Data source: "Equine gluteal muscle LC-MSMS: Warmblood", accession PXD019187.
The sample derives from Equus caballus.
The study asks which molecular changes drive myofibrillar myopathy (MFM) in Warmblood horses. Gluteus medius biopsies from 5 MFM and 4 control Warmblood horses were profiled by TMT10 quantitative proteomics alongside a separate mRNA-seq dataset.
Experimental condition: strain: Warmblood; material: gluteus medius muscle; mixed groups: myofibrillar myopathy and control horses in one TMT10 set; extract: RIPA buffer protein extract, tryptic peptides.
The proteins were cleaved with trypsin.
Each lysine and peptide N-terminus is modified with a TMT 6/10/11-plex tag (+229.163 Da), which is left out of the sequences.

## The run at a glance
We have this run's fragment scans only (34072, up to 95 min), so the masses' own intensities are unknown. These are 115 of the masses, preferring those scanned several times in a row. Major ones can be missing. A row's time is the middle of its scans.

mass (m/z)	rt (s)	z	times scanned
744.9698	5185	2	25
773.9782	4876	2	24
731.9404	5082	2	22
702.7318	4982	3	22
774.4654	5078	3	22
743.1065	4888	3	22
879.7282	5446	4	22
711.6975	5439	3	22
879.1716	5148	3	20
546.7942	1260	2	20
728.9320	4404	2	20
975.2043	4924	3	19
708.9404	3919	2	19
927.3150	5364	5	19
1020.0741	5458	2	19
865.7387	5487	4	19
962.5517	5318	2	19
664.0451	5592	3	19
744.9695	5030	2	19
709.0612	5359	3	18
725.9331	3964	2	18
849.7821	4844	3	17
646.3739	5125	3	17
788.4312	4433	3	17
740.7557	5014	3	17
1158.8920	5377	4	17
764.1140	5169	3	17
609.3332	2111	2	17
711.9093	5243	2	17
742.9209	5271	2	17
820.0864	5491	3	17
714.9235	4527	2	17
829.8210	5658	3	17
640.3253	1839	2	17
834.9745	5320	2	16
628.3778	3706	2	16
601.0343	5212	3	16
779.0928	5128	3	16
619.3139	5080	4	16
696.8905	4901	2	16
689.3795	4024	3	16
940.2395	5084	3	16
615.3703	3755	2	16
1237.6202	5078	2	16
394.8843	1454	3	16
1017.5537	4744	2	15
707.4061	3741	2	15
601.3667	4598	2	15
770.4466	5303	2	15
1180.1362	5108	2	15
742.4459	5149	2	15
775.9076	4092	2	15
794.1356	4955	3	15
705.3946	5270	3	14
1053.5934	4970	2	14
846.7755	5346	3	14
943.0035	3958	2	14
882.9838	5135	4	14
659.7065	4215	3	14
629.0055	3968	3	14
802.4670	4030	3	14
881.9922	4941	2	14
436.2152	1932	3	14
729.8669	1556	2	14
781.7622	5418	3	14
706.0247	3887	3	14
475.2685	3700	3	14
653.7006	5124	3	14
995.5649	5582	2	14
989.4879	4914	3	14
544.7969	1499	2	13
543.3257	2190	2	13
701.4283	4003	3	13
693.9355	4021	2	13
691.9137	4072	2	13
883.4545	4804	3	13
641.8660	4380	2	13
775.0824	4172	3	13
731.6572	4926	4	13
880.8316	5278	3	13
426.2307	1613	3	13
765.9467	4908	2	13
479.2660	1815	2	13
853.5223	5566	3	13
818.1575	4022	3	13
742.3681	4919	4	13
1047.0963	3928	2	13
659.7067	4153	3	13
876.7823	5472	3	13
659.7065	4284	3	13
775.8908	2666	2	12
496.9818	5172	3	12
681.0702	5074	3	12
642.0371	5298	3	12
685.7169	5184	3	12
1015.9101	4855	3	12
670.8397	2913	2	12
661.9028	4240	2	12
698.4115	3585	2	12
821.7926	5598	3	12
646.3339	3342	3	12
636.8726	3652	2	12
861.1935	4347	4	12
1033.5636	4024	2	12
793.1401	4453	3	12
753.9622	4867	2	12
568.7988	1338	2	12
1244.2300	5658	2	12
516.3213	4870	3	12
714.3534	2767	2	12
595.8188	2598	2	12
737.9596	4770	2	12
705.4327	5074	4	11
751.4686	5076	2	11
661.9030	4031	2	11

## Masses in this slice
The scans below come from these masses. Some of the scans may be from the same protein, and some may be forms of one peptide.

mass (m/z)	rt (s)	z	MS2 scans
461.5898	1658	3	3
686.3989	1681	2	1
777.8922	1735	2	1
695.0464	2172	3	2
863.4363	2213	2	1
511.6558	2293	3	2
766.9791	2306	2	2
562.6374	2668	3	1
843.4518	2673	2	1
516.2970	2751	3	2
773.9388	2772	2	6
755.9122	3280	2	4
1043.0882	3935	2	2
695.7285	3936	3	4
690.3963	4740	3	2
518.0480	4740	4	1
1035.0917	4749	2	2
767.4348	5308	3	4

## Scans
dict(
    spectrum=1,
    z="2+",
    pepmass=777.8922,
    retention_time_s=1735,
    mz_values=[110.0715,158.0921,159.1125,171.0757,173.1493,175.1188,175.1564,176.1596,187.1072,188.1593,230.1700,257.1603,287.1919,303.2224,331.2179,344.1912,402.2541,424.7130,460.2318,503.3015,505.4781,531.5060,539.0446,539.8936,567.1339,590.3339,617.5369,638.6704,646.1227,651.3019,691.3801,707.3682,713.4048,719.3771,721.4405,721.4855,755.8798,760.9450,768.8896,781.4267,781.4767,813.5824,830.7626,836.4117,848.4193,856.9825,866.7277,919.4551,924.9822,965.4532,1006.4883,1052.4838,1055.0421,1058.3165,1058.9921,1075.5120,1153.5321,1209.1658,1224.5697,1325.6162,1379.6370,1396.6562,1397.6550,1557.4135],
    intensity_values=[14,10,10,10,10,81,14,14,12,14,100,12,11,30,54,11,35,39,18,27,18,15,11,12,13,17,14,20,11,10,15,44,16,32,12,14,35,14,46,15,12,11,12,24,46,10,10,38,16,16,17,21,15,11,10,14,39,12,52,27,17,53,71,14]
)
Best candidate: TATSEEASSTSVR
Reliability: 99%
Protein: MICOS complex subunit MIC60 (IMMT, F6R6Y0)
Labelled peaks: 175.1188 [y1], 707.3682 [y7], 836.4117 [y8], 965.4532 [y9], 1052.4838 [y10], 1153.5321 [y11], 1224.5697 [y12], 331.2179 [b1], 402.2541 [b2], 503.3015 [b3], 590.3339 [b4], 719.3771 [b5], 848.4193 [b6], 919.4551 [b7], 1006.4883 [b8], 158.0921 [y1-NH3], 257.1603 [y2-NH3], 344.1912 [y3-NH3], 1075.5120 [b9-H2O], 303.2224 [a1], 691.3801 [a5], 768.8896 [parent-H2O++], 159.1125 [internal SV-CO], 187.1072 [internal SV], 230.1700 [intact tag]

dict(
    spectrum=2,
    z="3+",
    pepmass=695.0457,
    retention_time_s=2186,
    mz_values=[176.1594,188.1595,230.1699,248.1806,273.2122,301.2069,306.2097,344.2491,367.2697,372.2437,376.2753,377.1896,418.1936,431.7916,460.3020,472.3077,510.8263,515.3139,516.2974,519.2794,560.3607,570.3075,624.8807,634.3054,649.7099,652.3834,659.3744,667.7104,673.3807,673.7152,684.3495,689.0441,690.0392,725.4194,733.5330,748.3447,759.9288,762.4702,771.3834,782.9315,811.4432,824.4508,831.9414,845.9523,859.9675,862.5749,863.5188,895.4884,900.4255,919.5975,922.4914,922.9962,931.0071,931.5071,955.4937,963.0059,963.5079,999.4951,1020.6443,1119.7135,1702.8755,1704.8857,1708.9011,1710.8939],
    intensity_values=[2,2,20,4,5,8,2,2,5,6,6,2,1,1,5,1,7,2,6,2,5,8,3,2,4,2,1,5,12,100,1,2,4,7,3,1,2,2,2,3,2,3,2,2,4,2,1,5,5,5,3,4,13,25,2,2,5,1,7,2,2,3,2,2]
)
Best candidate: AAM[Oxidation]DNSEVTGEKK
Reliability: 99%
Protein: MICOS complex subunit MIC60 (IMMT, F6R6Y0)
Labelled peaks: 376.2753 [y1], 733.5330 [y2], 367.2697 [y2++], 862.5749 [y3], 431.7916 [y3++], 919.5975 [y4], 460.3020 [y4++], 1020.6443 [y5], 510.8263 [y5++], 1119.7135 [y6], 560.3607 [y6++], 624.8807 [y7++], 725.4194 [y9++], 782.9315 [y10++], 301.2069 [b1], 372.2437 [b2], 519.2794 [b3], 634.3054 [b4], 748.3447 [b5], 570.3075 [b4-CH4SO], 684.3495 [b5-CH4SO], 771.3834 [b6-CH4SO], 900.4255 [b7-CH4SO], 999.4951 [b8-CH4SO], 273.2122 [a1], 344.2491 [a2], 673.7152 [parent-CH4SO+++], 689.0441 [parent-H2O+++], 230.1699 [intact tag]

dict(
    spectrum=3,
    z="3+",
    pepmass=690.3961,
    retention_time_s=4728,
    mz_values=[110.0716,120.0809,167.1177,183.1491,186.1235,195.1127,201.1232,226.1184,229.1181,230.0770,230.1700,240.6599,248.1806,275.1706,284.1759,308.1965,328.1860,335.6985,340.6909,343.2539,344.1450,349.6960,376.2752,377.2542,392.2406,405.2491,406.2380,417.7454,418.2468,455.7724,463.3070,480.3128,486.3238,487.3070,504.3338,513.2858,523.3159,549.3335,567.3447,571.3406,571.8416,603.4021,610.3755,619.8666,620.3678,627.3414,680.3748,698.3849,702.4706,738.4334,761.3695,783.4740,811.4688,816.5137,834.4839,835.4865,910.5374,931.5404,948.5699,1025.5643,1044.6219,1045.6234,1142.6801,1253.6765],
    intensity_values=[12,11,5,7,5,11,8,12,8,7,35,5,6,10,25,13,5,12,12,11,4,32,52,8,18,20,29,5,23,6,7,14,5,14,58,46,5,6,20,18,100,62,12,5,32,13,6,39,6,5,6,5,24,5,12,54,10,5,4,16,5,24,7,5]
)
Best candidate: LHSMIVDLDNVVQK
Reliability: 99%
Protein: MICOS complex subunit MIC60 (IMMT, F6R6Y0)
Labelled peaks: 376.2752 [y1], 504.3338 [y2], 603.4021 [y3], 702.4706 [y4], 816.5137 [y5], 931.5404 [y6], 1044.6219 [y7], 343.2539 [b1], 480.3128 [b2], 240.6599 [b2++], 567.3447 [b3], 284.1759 [b3++], 698.3849 [b4], 349.6960 [b4++], 811.4688 [b5], 406.2380 [b5++], 910.5374 [b6], 455.7724 [b6++], 1025.5643 [b7], 513.2858 [b7++], 1253.6765 [b9], 627.3414 [b9++], 486.3238 [y2-H2O], 487.3070 [y2-NH3], 549.3335 [b3-H2O], 275.1706 [b3-H2O++], 680.3748 [b4-H2O], 340.6909 [b4-H2O++], 783.4740 [a5], 201.1232 [internal DL-CO], 229.1181 [internal DL], 230.0770 [internal DN], 328.1860 [internal IVD], 344.1450 [internal DLD], 110.0716 [imm. H], 230.1700 [intact tag]

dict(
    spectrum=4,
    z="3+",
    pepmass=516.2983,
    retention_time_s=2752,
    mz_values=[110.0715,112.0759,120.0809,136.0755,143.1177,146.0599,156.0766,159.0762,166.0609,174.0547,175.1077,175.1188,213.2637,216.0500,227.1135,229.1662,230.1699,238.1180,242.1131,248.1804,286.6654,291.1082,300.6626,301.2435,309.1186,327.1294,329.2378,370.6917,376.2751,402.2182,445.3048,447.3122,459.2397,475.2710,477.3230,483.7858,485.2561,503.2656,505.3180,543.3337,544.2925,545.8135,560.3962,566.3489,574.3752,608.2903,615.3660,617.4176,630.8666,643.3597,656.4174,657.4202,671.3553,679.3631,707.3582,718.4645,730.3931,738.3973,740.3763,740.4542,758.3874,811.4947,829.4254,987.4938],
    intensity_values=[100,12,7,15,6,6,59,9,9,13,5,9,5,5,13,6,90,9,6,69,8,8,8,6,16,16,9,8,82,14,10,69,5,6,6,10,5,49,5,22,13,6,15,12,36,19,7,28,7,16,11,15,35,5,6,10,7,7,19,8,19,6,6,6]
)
Best candidate: GDTPASATGLAK
Reliability: 99%
Protein: a variant or close relative of MICOS complex subunit MIC60 (IMMT, F6R6Y0)
Labelled peaks: 376.2751 [y1], 447.3122 [y2], 560.3962 [y3], 617.4176 [y4], 718.4645 [y5], 402.2182 [b2], 503.2656 [b3], 671.3553 [b5], 758.3874 [b6], 829.4254 [b7], 987.4938 [b9], 485.2561 [b3-H2O], 740.3763 [b6-H2O], 475.2710 [a3], 643.3597 [a5], 730.3931 [a6], 230.1699 [intact tag]

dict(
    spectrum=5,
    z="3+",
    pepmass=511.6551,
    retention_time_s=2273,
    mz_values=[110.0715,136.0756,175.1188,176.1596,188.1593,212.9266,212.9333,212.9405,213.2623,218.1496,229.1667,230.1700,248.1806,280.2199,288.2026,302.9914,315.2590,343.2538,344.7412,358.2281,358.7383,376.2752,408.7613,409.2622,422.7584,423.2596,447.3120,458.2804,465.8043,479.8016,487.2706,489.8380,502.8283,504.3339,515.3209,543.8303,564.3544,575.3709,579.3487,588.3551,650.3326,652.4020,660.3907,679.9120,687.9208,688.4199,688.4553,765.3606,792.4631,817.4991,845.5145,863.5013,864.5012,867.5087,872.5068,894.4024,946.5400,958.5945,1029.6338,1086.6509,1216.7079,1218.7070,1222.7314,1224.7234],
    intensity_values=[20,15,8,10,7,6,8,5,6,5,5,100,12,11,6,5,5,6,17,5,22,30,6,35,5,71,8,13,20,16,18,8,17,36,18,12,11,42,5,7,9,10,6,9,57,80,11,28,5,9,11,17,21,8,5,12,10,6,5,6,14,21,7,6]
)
Best candidate: KEEIAGAK
Reliability: 99%
Protein: MICOS complex subunit MIC60 (IMMT, F6R6Y0)
Labelled peaks: 376.2752 [y1], 447.3120 [y2], 504.3339 [y3], 575.3709 [y4], 688.4553 [y5], 817.4991 [y6], 946.5400 [y7], 358.7383 [b2++], 845.5145 [b3], 423.2596 [b3++], 958.5945 [b4], 479.8016 [b4++], 1029.6338 [b5], 515.3209 [b5++], 1086.6509 [b6], 543.8303 [b6++], 579.3487 [b7++], 230.1700 [intact tag]

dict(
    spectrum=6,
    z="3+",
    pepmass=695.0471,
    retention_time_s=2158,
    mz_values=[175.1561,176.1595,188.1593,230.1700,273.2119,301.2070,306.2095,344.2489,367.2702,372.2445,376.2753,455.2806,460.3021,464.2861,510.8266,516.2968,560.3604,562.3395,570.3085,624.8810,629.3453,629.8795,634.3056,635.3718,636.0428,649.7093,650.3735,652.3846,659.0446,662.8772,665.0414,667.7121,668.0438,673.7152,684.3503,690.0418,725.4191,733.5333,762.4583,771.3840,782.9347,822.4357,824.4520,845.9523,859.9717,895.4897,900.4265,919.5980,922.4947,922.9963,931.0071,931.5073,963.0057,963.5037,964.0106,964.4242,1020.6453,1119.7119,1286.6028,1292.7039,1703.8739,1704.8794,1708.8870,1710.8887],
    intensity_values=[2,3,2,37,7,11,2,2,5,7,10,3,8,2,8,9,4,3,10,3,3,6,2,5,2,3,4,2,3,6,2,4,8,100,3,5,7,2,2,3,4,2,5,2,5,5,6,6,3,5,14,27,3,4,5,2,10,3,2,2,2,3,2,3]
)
The same precursor as scan 2 and at about the same time. The peaks in common include scan 2's y4++, y5, y5++, y6, y6++, y7++, y9++ and y10++.
Best candidate: AAM[Oxidation]DNSEVTGEKK
Reliability: 99%
Protein: MICOS complex subunit MIC60 (IMMT, F6R6Y0)
Labelled peaks: 376.2753 [y1], 733.5333 [y2], 367.2702 [y2++], 919.5980 [y4], 460.3021 [y4++], 1020.6453 [y5], 510.8266 [y5++], 1119.7119 [y6], 560.3604 [y6++], 624.8810 [y7++], 725.4191 [y9++], 782.9347 [y10++], 301.2070 [b1], 372.2445 [b2], 634.3056 [b4], 964.4242 [b7], 455.2806 [b3-CH4SO], 570.3085 [b4-CH4SO], 684.3503 [b5-CH4SO], 771.3840 [b6-CH4SO], 900.4265 [b7-CH4SO], 1286.6028 [b11-CH4SO], 273.2119 [a1], 344.2489 [a2], 673.7152 [parent-CH4SO+++], 230.1700 [intact tag]

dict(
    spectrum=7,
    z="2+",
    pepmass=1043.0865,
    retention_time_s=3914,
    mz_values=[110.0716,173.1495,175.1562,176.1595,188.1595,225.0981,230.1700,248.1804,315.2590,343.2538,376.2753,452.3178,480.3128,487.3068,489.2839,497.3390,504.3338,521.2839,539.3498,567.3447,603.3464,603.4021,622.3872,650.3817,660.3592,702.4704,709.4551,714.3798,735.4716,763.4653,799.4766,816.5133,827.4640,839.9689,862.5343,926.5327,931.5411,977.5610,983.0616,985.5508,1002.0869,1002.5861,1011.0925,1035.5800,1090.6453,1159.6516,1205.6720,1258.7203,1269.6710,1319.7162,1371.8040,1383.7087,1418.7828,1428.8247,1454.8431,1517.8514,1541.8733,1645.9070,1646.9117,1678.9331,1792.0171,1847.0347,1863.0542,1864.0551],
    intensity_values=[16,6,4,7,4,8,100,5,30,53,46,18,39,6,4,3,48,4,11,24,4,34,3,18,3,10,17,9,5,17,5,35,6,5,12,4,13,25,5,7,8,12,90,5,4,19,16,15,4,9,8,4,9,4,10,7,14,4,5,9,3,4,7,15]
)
Relative to scan 3, this peptide measures about 15.99 Da heavier. Recurring here: that scan's b2, b3, y1, y2, y3, y4, y5 and y6. Shifted by that mass, divided by the ion's charge: scan 3's b4 to 714.3798, b5 to 827.4640, b6 to 926.5327, b7++ to 521.2839, b9 to 1269.6710.
Best candidate: LHSM[Oxidation]IVDLDNVVQK
Reliability: 99%
Protein: MICOS complex subunit MIC60 (IMMT, F6R6Y0)
Labelled peaks: 376.2753 [y1], 504.3338 [y2], 603.4021 [y3], 702.4704 [y4], 816.5133 [y5], 931.5411 [y6], 1159.6516 [y8], 1258.7203 [y9], 1371.8040 [y10], 343.2538 [b1], 480.3128 [b2], 567.3447 [b3], 714.3798 [b4], 827.4640 [b5], 926.5327 [b6], 521.2839 [b7++], 1269.6710 [b9], 1383.7087 [b10], 487.3068 [y2-NH3], 1454.8431 [y11-CH4SO], 1541.8733 [y12-CH4SO], 1678.9331 [y13-CH4SO], 650.3817 [b4-CH4SO], 763.4653 [b5-CH4SO], 862.5343 [b6-CH4SO], 977.5610 [b7-CH4SO], 1090.6453 [b8-CH4SO], 1205.6720 [b9-CH4SO], 1319.7162 [b10-CH4SO], 1418.7828 [b11-CH4SO], 1517.8514 [b12-CH4SO], 1645.9070 [b13-CH4SO], 315.2590 [a1], 452.3178 [a2], 539.3498 [a3], 1011.0925 [parent-CH4SO++], 225.0981 [internal HS], 110.0716 [imm. H], 230.1700 [intact tag], 1646.9117 [b13-CH4SO isotope]

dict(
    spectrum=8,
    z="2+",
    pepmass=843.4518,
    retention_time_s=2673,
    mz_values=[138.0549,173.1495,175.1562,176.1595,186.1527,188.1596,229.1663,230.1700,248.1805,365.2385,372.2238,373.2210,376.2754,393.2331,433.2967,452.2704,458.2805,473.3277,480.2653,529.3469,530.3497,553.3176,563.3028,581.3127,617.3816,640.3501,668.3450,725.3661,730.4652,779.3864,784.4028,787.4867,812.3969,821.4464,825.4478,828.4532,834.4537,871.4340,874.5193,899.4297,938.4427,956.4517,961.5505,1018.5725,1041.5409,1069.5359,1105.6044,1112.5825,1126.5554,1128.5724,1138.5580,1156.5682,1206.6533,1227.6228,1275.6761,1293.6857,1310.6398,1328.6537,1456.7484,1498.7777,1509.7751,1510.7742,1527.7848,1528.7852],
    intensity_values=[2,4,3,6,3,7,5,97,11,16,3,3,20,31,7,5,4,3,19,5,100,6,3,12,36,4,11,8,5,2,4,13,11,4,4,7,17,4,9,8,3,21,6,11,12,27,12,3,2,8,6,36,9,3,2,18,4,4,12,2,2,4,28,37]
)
Best candidate: YSTSGSSGLSPGK
Reliability: 99%
Protein: MICOS complex subunit MIC60 (IMMT, F6R6Y0)
Labelled peaks: 376.2754 [y1], 433.2967 [y2], 530.3497 [y3], 617.3816 [y4], 730.4652 [y5], 787.4867 [y6], 874.5193 [y7], 961.5505 [y8], 1018.5725 [y9], 1105.6044 [y10], 1206.6533 [y11], 1293.6857 [y12], 393.2331 [b1], 480.2653 [b2], 581.3127 [b3], 668.3450 [b4], 725.3661 [b5], 812.3969 [b6], 899.4297 [b7], 956.4517 [b8], 1069.5359 [b9], 1156.5682 [b10], 1310.6398 [b12], 1275.6761 [y12-H2O], 563.3028 [b3-H2O], 938.4427 [b8-H2O], 1138.5580 [b10-H2O], 365.2385 [a1], 452.2704 [a2], 553.3176 [a3], 640.3501 [a4], 784.4028 [a6], 871.4340 [a7], 1041.5409 [a9], 1128.5724 [a10], 834.4537 [parent-H2O++], 230.1700 [intact tag]

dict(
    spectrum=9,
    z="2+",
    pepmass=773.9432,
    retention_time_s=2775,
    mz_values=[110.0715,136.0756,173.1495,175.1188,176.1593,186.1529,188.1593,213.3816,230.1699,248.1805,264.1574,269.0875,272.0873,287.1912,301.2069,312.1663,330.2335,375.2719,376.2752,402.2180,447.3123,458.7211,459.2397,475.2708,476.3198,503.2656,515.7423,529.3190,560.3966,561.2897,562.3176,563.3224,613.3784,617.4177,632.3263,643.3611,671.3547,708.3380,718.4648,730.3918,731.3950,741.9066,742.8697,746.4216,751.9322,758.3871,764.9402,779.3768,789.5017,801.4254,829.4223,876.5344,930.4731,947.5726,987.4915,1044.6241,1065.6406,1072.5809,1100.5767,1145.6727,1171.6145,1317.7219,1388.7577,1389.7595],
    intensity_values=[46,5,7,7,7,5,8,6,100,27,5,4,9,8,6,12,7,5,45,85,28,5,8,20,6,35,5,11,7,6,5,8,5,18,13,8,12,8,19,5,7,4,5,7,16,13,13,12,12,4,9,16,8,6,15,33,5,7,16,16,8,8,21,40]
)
The same neutral mass as scan 4, at another charge and at about the same time. The peaks in common include scan 4's b6, b7, b9, y1, y2, y3, y4 and y5.
Best candidate: GDTPASATGLAK
Reliability: 99%
Protein: a variant or close relative of MICOS complex subunit MIC60 (IMMT, F6R6Y0)
Labelled peaks: 376.2752 [y1], 447.3123 [y2], 560.3966 [y3], 617.4177 [y4], 718.4648 [y5], 789.5017 [y6], 876.5344 [y7], 947.5726 [y8], 1044.6241 [y9], 1145.6727 [y10], 287.1912 [b1], 402.2180 [b2], 503.2656 [b3], 671.3547 [b5], 758.3871 [b6], 829.4223 [b7], 930.4731 [b8], 987.4915 [b9], 1100.5767 [b10], 1171.6145 [b11], 475.2708 [a3], 643.3611 [a5], 730.3918 [a6], 801.4254 [a7], 1072.5809 [a10], 764.9402 [parent-H2O++], 230.1699 [intact tag]

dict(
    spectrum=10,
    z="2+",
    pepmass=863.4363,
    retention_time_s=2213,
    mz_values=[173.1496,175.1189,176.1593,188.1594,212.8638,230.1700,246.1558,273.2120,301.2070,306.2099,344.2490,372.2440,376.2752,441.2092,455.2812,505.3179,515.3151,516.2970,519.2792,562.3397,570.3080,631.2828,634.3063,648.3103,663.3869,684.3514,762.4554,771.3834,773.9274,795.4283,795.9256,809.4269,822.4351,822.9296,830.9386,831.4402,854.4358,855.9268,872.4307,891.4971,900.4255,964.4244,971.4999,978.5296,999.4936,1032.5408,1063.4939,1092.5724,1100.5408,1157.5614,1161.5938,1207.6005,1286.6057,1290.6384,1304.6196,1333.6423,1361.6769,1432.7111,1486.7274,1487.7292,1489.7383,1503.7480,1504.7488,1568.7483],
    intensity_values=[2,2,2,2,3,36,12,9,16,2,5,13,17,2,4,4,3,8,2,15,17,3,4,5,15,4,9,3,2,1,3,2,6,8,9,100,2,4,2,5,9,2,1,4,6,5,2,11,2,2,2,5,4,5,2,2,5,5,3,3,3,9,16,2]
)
Against scan 2, the neutral mass is about 357.26 Da lighter. The peaks in common include that scan's b1, b2, b3, b4 and y1. Moved by the same mass: scan 2's y3 to 505.3179 (y2 here), y4 to 562.3397 (y3 here), y5 to 663.3869 (y4 here), y6 to 762.4554 (y5 here).
Best candidate: AAM[Oxidation]DNSEVTGEK
Reliability: 99%
Protein: MICOS complex subunit MIC60 (IMMT, F6R6Y0)
Labelled peaks: 376.2752 [y1], 505.3179 [y2], 562.3397 [y3], 663.3869 [y4], 762.4554 [y5], 891.4971 [y6], 978.5296 [y7], 1092.5724 [y8], 1207.6005 [y9], 301.2070 [b1], 372.2440 [b2], 519.2792 [b3], 634.3063 [b4], 964.4244 [b7], 1063.4939 [b8], 1290.6384 [y10-CH4SO], 1361.6769 [y11-CH4SO], 455.2812 [b3-CH4SO], 570.3080 [b4-CH4SO], 684.3514 [b5-CH4SO], 771.3834 [b6-CH4SO], 900.4255 [b7-CH4SO], 999.4936 [b8-CH4SO], 1100.5408 [b9-CH4SO], 1157.5614 [b10-CH4SO], 1286.6057 [b11-CH4SO], 273.2120 [a1], 344.2490 [a2], 831.4402 [parent-CH4SO++], 854.4358 [parent-H2O++], 230.1700 [intact tag]

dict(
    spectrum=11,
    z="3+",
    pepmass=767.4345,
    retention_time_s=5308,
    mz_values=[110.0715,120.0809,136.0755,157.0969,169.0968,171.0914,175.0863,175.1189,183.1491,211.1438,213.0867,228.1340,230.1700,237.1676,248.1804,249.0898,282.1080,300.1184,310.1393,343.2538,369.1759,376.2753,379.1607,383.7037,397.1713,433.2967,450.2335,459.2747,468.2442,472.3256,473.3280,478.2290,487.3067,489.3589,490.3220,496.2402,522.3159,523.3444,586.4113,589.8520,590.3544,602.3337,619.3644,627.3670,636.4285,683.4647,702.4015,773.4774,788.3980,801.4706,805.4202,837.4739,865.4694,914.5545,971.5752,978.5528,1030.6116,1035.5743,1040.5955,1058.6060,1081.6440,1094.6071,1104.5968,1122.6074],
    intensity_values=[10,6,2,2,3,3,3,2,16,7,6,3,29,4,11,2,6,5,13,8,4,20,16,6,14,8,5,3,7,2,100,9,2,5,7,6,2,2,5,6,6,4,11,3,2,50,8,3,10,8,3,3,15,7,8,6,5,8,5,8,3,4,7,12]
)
Best candidate: LFEM[Oxidation]VLGSPPDSVPLPK
Reliability: 99%
Protein: MICOS complex subunit MIC60 (IMMT, F6R6Y0)
Labelled peaks: 376.2753 [y1], 473.3280 [y2], 237.1676 [y2++], 586.4113 [y3], 683.4647 [y4], 1081.6440 [y8], 589.8520 [y9++], 343.2538 [b1], 490.3220 [b2], 619.3644 [b3], 865.4694 [b5], 978.5528 [b6], 1035.5743 [b7], 1122.6074 [b8], 702.4015 [b4-CH4SO], 801.4706 [b5-CH4SO], 914.5545 [b6-CH4SO], 971.5752 [b7-CH4SO], 1058.6060 [b8-CH4SO], 1104.5968 [b8-H2O], 837.4739 [a5], 1094.6071 [a8], 183.1491 [internal PL-CO], 211.1438 [internal PL], 213.0867 [internal PD], 282.1080 [internal PDS-H2O], 300.1184 [internal PDS], 310.1393 [internal PPD], 397.1713 [internal SPPD], 496.2402 [internal PPDSV], 120.0809 [imm. F], 230.1700 [intact tag], 590.3544 [y9++ isotope]

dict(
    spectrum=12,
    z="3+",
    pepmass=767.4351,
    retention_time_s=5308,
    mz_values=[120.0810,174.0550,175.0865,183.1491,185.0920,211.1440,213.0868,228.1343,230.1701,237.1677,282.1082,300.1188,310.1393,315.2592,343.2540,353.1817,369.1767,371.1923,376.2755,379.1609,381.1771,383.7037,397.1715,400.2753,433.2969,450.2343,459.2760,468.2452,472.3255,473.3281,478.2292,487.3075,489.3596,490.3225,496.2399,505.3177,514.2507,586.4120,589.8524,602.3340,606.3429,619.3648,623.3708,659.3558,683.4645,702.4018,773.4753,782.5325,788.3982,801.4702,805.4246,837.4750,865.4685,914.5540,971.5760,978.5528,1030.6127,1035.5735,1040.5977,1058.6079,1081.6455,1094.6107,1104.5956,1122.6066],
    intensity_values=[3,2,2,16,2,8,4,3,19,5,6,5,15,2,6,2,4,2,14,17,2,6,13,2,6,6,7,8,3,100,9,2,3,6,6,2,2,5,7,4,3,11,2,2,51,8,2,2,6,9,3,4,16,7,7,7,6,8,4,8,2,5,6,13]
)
The same precursor as scan 11 and at about the same time. The peaks in common include scan 11's b8, y1, y2, y2++, y3, y4, y8 and y9++.
Best candidate: LFEM[Oxidation]VLGSPPDSVPLPK
Reliability: 99%
Protein: MICOS complex subunit MIC60 (IMMT, F6R6Y0)
Labelled peaks: 376.2755 [y1], 473.3281 [y2], 237.1677 [y2++], 586.4120 [y3], 683.4645 [y4], 782.5325 [y5], 1081.6455 [y8], 589.8524 [y9++], 343.2540 [b1], 490.3225 [b2], 619.3648 [b3], 865.4685 [b5], 978.5528 [b6], 1035.5735 [b7], 1122.6066 [b8], 702.4018 [b4-CH4SO], 801.4702 [b5-CH4SO], 914.5540 [b6-CH4SO], 971.5760 [b7-CH4SO], 1058.6079 [b8-CH4SO], 1104.5956 [b8-H2O], 315.2592 [a1], 837.4750 [a5], 1094.6107 [a8], 183.1491 [internal PL-CO], 185.0920 [internal SP], 211.1440 [internal PL], 213.0868 [internal PD], 282.1082 [internal PDS-H2O], 300.1188 [internal PDS], 310.1393 [internal PPD], 397.1715 [internal SPPD], 496.2399 [internal PPDSV], 120.0810 [imm. F], 230.1701 [intact tag]

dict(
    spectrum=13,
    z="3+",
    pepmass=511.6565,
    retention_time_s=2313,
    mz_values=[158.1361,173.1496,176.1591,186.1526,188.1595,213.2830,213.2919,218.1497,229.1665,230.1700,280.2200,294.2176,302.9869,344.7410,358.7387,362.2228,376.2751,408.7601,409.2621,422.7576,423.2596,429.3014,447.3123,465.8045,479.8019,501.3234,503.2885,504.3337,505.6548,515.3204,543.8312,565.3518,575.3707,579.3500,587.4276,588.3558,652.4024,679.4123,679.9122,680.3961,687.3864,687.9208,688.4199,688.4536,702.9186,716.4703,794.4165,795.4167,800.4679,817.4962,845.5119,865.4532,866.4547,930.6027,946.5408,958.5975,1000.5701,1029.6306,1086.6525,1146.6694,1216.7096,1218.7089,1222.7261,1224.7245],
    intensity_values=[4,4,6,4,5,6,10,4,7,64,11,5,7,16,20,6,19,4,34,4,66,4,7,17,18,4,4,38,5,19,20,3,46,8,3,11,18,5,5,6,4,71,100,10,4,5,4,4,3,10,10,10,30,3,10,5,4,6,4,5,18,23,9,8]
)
The same precursor as scan 5. Shared peaks include scan 5's b7++, y1, y2, y3, y4, y5, y6 and y7.
Best candidate: KEEIAGAK
Reliability: 99%
Protein: MICOS complex subunit MIC60 (IMMT, F6R6Y0)
Labelled peaks: 376.2751 [y1], 447.3123 [y2], 504.3337 [y3], 575.3707 [y4], 688.4536 [y5], 817.4962 [y6], 946.5408 [y7], 587.4276 [b1], 294.2176 [b1++], 716.4703 [b2], 358.7387 [b2++], 845.5119 [b3], 423.2596 [b3++], 958.5975 [b4], 479.8019 [b4++], 1029.6306 [b5], 515.3204 [b5++], 1086.6525 [b6], 543.8312 [b6++], 579.3500 [b7++], 429.3014 [y2-H2O], 800.4679 [y6-NH3], 930.6027 [a4], 505.6548 [parent-H2O+++], 230.1700 [intact tag]

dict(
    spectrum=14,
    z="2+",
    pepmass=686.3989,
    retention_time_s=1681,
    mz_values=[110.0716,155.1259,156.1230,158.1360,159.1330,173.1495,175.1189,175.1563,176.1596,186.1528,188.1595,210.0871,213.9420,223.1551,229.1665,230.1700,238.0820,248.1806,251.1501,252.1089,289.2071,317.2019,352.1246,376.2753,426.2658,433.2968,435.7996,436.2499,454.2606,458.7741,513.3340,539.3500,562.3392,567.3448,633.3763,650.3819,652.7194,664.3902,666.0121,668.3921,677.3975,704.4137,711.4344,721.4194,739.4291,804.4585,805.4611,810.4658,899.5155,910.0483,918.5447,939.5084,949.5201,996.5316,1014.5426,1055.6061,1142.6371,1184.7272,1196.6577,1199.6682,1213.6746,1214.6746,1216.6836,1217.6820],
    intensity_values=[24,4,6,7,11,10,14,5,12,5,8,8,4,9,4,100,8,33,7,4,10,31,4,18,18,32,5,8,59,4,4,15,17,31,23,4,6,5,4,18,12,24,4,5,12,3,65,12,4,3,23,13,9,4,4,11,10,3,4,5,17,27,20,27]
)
Best candidate: SHITAAEGK
Reliability: 99%
Protein: MICOS complex subunit MIC60 (IMMT, F6R6Y0)
Labelled peaks: 376.2753 [y1], 433.2968 [y2], 562.3392 [y3], 633.3763 [y4], 704.4137 [y5], 805.4611 [y6], 918.5447 [y7], 1055.6061 [y8], 317.2019 [b1], 454.2606 [b2], 567.3448 [b3], 668.3921 [b4], 739.4291 [b5], 810.4658 [b6], 939.5084 [b7], 996.5316 [b8], 436.2499 [b2-H2O], 650.3819 [b4-H2O], 721.4194 [b5-H2O], 289.2071 [a1], 426.2658 [a2], 539.3500 [a3], 711.4344 [a5], 677.3975 [parent-H2O++], 223.1551 [internal HI-CO], 251.1501 [internal HI], 110.0716 [imm. H], 230.1700 [intact tag]

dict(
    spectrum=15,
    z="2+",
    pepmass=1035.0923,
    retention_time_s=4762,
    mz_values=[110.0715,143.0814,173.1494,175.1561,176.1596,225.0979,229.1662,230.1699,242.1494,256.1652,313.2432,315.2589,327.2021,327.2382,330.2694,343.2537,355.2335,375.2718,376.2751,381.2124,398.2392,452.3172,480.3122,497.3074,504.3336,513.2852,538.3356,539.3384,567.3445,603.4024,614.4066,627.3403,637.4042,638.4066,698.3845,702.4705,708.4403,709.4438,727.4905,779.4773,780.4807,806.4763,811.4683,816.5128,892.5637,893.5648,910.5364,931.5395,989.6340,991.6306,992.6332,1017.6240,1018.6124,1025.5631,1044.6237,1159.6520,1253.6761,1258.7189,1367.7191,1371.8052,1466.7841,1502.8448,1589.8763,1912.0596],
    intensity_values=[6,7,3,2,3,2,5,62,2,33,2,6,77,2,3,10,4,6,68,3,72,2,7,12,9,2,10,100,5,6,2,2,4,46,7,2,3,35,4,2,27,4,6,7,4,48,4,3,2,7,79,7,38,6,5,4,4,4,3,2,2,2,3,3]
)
Same neutral mass as scan 3, in a different charge state. Recurring here: scan 3's b9++, y1, y2, y3, y4, y5, y6 and y7.
Best candidate: LHSMIVDLDNVVQK
Reliability: 99%
Protein: MICOS complex subunit MIC60 (IMMT, F6R6Y0)
Labelled peaks: 376.2751 [y1], 504.3336 [y2], 603.4024 [y3], 702.4705 [y4], 816.5128 [y5], 931.5395 [y6], 1044.6237 [y7], 1159.6520 [y8], 1258.7189 [y9], 1371.8052 [y10], 1502.8448 [y11], 1589.8763 [y12], 343.2537 [b1], 480.3122 [b2], 567.3445 [b3], 698.3845 [b4], 811.4683 [b5], 910.5364 [b6], 1025.5631 [b7], 513.2852 [b7++], 1253.6761 [b9], 627.3403 [b9++], 1367.7191 [b10], 1466.7841 [b11], 315.2589 [a1], 452.3172 [a2], 327.2021 [internal VVQ], 110.0715 [imm. H], 230.1699 [intact tag]

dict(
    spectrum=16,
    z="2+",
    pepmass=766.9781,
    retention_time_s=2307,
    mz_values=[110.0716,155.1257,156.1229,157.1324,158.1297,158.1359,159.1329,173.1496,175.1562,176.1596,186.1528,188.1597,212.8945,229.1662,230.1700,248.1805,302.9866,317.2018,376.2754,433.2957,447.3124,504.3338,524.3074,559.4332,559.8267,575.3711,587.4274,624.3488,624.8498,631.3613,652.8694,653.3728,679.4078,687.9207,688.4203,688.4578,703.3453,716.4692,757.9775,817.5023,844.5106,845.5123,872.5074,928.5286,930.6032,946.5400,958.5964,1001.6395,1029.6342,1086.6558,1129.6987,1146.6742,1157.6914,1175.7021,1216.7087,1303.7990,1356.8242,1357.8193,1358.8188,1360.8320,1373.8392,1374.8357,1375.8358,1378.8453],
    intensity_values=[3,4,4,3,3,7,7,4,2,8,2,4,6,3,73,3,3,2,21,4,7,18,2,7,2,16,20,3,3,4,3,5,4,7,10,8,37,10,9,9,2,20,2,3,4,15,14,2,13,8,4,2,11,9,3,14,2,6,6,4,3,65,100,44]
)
The same neutral mass as scan 5, at another charge. The peaks in common include scan 5's b6, y1, y2, y3, y4, y5, y6 and y7.
Best candidate: KEEIAGAK
Reliability: 99%
Protein: MICOS complex subunit MIC60 (IMMT, F6R6Y0)
Labelled peaks: 376.2754 [y1], 447.3124 [y2], 504.3338 [y3], 575.3711 [y4], 688.4578 [y5], 817.5023 [y6], 946.5400 [y7], 587.4274 [b1], 716.4692 [b2], 845.5123 [b3], 958.5964 [b4], 1029.6342 [b5], 1086.6558 [b6], 1157.6914 [b7], 928.5286 [y7-H2O], 559.4332 [a1], 930.6032 [a4], 1001.6395 [a5], 1129.6987 [a7], 757.9775 [parent-H2O++], 230.1700 [intact tag]

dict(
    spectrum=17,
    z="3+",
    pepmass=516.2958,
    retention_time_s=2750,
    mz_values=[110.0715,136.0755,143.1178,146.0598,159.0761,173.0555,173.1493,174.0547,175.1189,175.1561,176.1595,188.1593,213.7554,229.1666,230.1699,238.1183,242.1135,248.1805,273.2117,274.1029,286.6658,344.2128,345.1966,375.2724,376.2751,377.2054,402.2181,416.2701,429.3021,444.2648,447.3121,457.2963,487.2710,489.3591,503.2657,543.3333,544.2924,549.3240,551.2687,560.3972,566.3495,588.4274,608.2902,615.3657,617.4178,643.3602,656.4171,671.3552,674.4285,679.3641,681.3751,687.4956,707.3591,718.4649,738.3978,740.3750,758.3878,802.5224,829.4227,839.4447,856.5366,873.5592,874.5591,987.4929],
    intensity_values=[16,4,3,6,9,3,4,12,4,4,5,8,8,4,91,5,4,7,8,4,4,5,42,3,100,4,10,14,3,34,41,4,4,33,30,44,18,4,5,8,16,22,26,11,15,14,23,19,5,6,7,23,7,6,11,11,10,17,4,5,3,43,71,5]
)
Same neutral mass as scan 9, in a different charge state and at about the same time. Recurring here: scan 9's b6, b7, b9, y1, y2, y3, y4 and y5.
Best candidate: GDTPASATGLAK
Reliability: 99%
Protein: a variant or close relative of MICOS complex subunit MIC60 (IMMT, F6R6Y0)
Labelled peaks: 376.2751 [y1], 447.3121 [y2], 560.3972 [y3], 617.4178 [y4], 718.4649 [y5], 402.2181 [b2], 503.2657 [b3], 671.3552 [b5], 758.3878 [b6], 829.4227 [b7], 987.4929 [b9], 429.3021 [y2-H2O], 740.3750 [b6-H2O], 643.3602 [a5], 230.1699 [intact tag]

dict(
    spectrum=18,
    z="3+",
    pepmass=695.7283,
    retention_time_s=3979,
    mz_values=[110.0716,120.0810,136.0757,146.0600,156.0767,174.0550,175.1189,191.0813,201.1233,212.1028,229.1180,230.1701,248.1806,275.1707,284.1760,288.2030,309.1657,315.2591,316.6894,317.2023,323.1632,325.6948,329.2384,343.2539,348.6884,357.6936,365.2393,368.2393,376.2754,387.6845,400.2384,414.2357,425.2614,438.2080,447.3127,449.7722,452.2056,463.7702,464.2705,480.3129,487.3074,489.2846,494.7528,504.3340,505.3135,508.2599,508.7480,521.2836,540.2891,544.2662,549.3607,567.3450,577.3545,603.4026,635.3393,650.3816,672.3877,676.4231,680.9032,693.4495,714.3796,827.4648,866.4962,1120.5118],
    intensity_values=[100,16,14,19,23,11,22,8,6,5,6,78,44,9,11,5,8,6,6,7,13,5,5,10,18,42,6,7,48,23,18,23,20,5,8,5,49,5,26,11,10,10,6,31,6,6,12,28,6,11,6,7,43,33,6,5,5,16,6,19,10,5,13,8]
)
Same neutral mass as scan 7, at another charge. Recurring here: that scan's b2, b3, b4, b5, b7++, y1, y2 and y3.
Best candidate: LHSM[Oxidation]IVDLDNVVQK
Reliability: 99%
Protein: MICOS complex subunit MIC60 (IMMT, F6R6Y0)
Labelled peaks: 376.2754 [y1], 504.3340 [y2], 603.4026 [y3], 343.2539 [b1], 480.3129 [b2], 567.3450 [b3], 284.1760 [b3++], 714.3796 [b4], 357.6936 [b4++], 827.4648 [b5], 414.2357 [b5++], 463.7702 [b6++], 521.2836 [b7++], 635.3393 [b9++], 487.3074 [y2-NH3], 275.1707 [b3-H2O++], 650.3816 [b4-CH4SO], 348.6884 [b4-H2O++], 315.2591 [a1], 110.0716 [imm. H], 230.1701 [intact tag]

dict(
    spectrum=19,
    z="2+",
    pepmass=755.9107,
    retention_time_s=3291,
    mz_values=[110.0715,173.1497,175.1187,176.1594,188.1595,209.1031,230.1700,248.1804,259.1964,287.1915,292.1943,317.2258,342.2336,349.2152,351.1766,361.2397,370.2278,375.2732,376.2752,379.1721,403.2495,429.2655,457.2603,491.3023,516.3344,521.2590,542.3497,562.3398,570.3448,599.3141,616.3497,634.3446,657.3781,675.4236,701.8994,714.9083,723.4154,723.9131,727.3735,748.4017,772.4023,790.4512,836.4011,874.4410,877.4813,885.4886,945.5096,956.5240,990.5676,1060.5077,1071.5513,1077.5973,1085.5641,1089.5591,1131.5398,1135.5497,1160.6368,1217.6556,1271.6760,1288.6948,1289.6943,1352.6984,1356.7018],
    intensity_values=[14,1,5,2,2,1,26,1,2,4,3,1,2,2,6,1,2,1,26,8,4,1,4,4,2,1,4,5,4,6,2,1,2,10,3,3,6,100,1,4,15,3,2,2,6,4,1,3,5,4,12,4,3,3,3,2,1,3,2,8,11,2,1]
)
Best candidate: GM[Oxidation]SISDLADK
Reliability: 99%
Protein: MICOS complex subunit MIC60 (IMMT, F6R6Y0)
Labelled peaks: 376.2752 [y1], 491.3023 [y2], 562.3398 [y3], 675.4236 [y4], 790.4512 [y5], 877.4813 [y6], 990.5676 [y7], 1077.5973 [y8], 287.1915 [b1], 521.2590 [b3], 634.3446 [b4], 836.4011 [b6], 1135.5497 [b9], 1160.6368 [y9-CH4SO], 370.2278 [b2-CH4SO], 457.2603 [b3-CH4SO], 570.3448 [b4-CH4SO], 657.3781 [b5-CH4SO], 772.4023 [b6-CH4SO], 885.4886 [b7-CH4SO], 956.5240 [b8-CH4SO], 1071.5513 [b9-CH4SO], 259.1964 [a1], 723.9131 [parent-CH4SO++], 230.1700 [intact tag]

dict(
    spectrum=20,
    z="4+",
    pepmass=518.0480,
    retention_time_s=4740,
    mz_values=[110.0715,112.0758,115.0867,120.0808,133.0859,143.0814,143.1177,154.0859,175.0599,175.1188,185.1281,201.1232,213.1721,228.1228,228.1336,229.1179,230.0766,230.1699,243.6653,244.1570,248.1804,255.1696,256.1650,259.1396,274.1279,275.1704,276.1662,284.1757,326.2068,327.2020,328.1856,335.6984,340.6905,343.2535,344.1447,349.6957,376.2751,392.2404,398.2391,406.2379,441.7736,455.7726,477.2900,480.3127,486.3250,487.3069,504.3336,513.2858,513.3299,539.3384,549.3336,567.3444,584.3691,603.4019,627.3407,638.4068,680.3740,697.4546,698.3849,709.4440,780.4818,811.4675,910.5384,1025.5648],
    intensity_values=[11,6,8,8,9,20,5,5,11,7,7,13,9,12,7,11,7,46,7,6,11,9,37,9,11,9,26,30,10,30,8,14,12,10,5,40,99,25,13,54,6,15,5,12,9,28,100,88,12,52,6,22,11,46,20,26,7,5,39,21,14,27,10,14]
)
Same neutral mass as scan 3, in a different charge state and at about the same time. Shared peaks include scan 3's b6, b6++, b7, b7++, b9++, y1, y2 and y3.
Best candidate: LHSMIVDLDNVVQK
Reliability: 99%
Protein: MICOS complex subunit MIC60 (IMMT, F6R6Y0)
Labelled peaks: 376.2751 [y1], 504.3336 [y2], 603.4019 [y3], 343.2535 [b1], 480.3127 [b2], 567.3444 [b3], 284.1757 [b3++], 698.3849 [b4], 349.6957 [b4++], 811.4675 [b5], 406.2379 [b5++], 910.5384 [b6], 455.7726 [b6++], 1025.5648 [b7], 513.2858 [b7++], 627.3407 [b9++], 486.3250 [y2-H2O], 487.3069 [y2-NH3], 244.1570 [y2-NH3++], 549.3336 [b3-H2O], 275.1704 [b3-H2O++], 680.3740 [b4-H2O], 340.6905 [b4-H2O++], 201.1232 [internal DL-CO], 228.1336 [internal VQ], 229.1179 [internal DL], 230.0766 [internal DN], 327.2020 [internal VVQ], 328.1856 [internal IVD], 344.1447 [internal DLD], 110.0715 [imm. H], 230.1699 [intact tag]

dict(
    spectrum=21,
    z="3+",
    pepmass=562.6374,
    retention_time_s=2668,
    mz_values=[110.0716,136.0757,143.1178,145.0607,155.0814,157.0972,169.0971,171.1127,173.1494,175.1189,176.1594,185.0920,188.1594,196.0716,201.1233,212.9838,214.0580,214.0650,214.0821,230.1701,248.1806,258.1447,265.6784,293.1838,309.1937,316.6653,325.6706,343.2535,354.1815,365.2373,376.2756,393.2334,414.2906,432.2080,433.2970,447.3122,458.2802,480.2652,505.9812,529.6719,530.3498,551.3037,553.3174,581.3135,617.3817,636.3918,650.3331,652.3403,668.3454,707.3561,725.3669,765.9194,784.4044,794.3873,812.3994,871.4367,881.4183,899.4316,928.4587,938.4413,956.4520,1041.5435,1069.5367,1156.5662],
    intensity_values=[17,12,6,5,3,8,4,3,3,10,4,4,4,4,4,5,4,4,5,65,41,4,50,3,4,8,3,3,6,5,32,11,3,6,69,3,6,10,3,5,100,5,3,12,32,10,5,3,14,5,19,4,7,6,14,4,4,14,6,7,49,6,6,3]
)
Same neutral mass as scan 8, in a different charge state and at about the same time. Recurring here: that scan's b7, b8, b9, b10, y1, y2, y3 and y4.
Best candidate: YSTSGSSGLSPGK
Reliability: 99%
Protein: MICOS complex subunit MIC60 (IMMT, F6R6Y0)
Labelled peaks: 376.2756 [y1], 433.2970 [y2], 530.3498 [y3], 265.6784 [y3++], 617.3817 [y4], 309.1937 [y4++], 393.2334 [b1], 480.2652 [b2], 581.3135 [b3], 668.3454 [b4], 725.3669 [b5], 812.3994 [b6], 899.4316 [b7], 956.4520 [b8], 1069.5367 [b9], 1156.5662 [b10], 650.3331 [b4-H2O], 707.3561 [b5-H2O], 794.3873 [b6-H2O], 881.4183 [b7-H2O], 938.4413 [b8-H2O], 365.2373 [a1], 553.3174 [a3], 784.4044 [a6], 871.4367 [a7], 928.4587 [a8], 1041.5435 [a9], 143.1178 [internal GL-CO], 145.0607 [internal SG], 155.0814 [internal PG], 157.0972 [internal SP-CO], 171.1127 [internal GL], 185.0920 [internal SP], 201.1233 [internal LS], 258.1447 [internal SGL], 136.0757 [imm. Y], 230.1701 [intact tag]

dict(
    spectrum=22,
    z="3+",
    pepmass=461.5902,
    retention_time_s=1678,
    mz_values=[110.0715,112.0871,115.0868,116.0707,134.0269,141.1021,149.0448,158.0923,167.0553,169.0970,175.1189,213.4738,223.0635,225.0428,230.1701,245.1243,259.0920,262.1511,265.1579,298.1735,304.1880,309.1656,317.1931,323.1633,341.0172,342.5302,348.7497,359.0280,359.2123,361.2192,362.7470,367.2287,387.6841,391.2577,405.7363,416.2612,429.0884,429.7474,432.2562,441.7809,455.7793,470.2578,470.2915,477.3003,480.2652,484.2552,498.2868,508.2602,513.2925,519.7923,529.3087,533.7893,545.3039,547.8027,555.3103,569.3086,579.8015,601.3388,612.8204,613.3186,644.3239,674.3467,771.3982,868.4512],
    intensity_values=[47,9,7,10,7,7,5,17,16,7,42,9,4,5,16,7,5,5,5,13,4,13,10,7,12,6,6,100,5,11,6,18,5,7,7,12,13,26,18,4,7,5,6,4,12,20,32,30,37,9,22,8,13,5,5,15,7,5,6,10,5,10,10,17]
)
Best candidate: ERPPEEVAAR
Reliability: 99%
Protein: MICOS complex subunit MIC60 (IMMT, F6R6Y0)
Labelled peaks: 175.1189 [y1], 317.1931 [y3], 416.2612 [y4], 545.3039 [y5], 674.3467 [y6], 771.3982 [y7], 868.4512 [y8], 359.2123 [b1], 484.2552 [b6++], 533.7893 [b7++], 569.3086 [b8++], 158.0923 [y1-NH3], 498.2868 [b2-NH3], 298.1735 [b3-NH3++], 112.0871 [imm. R-NH3], 230.1701 [intact tag]

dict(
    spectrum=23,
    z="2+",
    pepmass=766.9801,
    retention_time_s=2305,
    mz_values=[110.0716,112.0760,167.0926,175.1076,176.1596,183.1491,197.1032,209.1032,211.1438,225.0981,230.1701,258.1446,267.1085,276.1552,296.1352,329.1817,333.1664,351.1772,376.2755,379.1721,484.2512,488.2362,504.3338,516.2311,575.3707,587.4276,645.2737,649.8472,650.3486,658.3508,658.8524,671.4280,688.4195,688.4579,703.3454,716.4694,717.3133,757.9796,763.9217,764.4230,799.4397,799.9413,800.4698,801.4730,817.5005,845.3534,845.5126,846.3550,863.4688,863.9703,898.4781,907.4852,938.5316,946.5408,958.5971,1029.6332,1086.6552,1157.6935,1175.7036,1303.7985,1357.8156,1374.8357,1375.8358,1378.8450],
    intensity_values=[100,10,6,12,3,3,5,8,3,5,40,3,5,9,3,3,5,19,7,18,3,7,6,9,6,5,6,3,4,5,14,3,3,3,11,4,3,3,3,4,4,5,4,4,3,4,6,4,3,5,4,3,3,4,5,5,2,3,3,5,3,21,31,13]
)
Same neutral mass as scan 13, in a different charge state and at about the same time. Recurring here: that scan's b5, b6, y1, y3, y4, y5, y6 and y7.
Best candidate: KEEIAGAK
Reliability: 90%
Protein: MICOS complex subunit MIC60 (IMMT, F6R6Y0)
Labelled peaks: 376.2755 [y1], 504.3338 [y3], 575.3707 [y4], 688.4579 [y5], 817.5005 [y6], 946.5408 [y7], 587.4276 [b1], 716.4694 [b2], 845.5126 [b3], 958.5971 [b4], 1029.6332 [b5], 1086.6552 [b6], 1157.6935 [b7], 671.4280 [y5-NH3], 800.4698 [y6-NH3], 757.9796 [parent-H2O++], 230.1701 [intact tag]

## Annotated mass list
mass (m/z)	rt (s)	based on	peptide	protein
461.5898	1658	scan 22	ERPPEEVAAR	IMMT
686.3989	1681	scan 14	SHITAAEGK	IMMT
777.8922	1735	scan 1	TATSEEASSTSVR	IMMT
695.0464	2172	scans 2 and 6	AAM[Oxidation]DNSEVTGEKK	IMMT
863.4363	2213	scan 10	AAM[Oxidation]DNSEVTGEK	IMMT
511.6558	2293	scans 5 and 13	KEEIAGAK	IMMT
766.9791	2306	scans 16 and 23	KEEIAGAK	IMMT
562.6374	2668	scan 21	YSTSGSSGLSPGK	IMMT
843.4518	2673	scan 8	YSTSGSSGLSPGK	IMMT
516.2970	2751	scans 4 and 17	GDTPASATGLAK	a variant or close relative of IMMT
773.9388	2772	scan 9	GDTPASATGLAK	a variant or close relative of IMMT
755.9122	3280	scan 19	GM[Oxidation]SISDLADK	IMMT
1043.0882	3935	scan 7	LHSM[Oxidation]IVDLDNVVQK	IMMT
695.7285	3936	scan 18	LHSM[Oxidation]IVDLDNVVQK	IMMT
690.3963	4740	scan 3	LHSMIVDLDNVVQK	IMMT
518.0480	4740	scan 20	LHSMIVDLDNVVQK	IMMT
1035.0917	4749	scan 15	LHSMIVDLDNVVQK	IMMT
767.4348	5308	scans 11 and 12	LFEM[Oxidation]VLGSPPDSVPLPK	IMMT

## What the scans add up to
- Scans 1, 2, 3, 4, 5, 6, 7, 8, 9, 10, 11, 12, 13, 14, 15, 16, 17, 18, 19, 20, 21, 22 and 23: 11 peptides of MICOS complex subunit MIC60 (IMMT, F6R6Y0) or of its close relatives.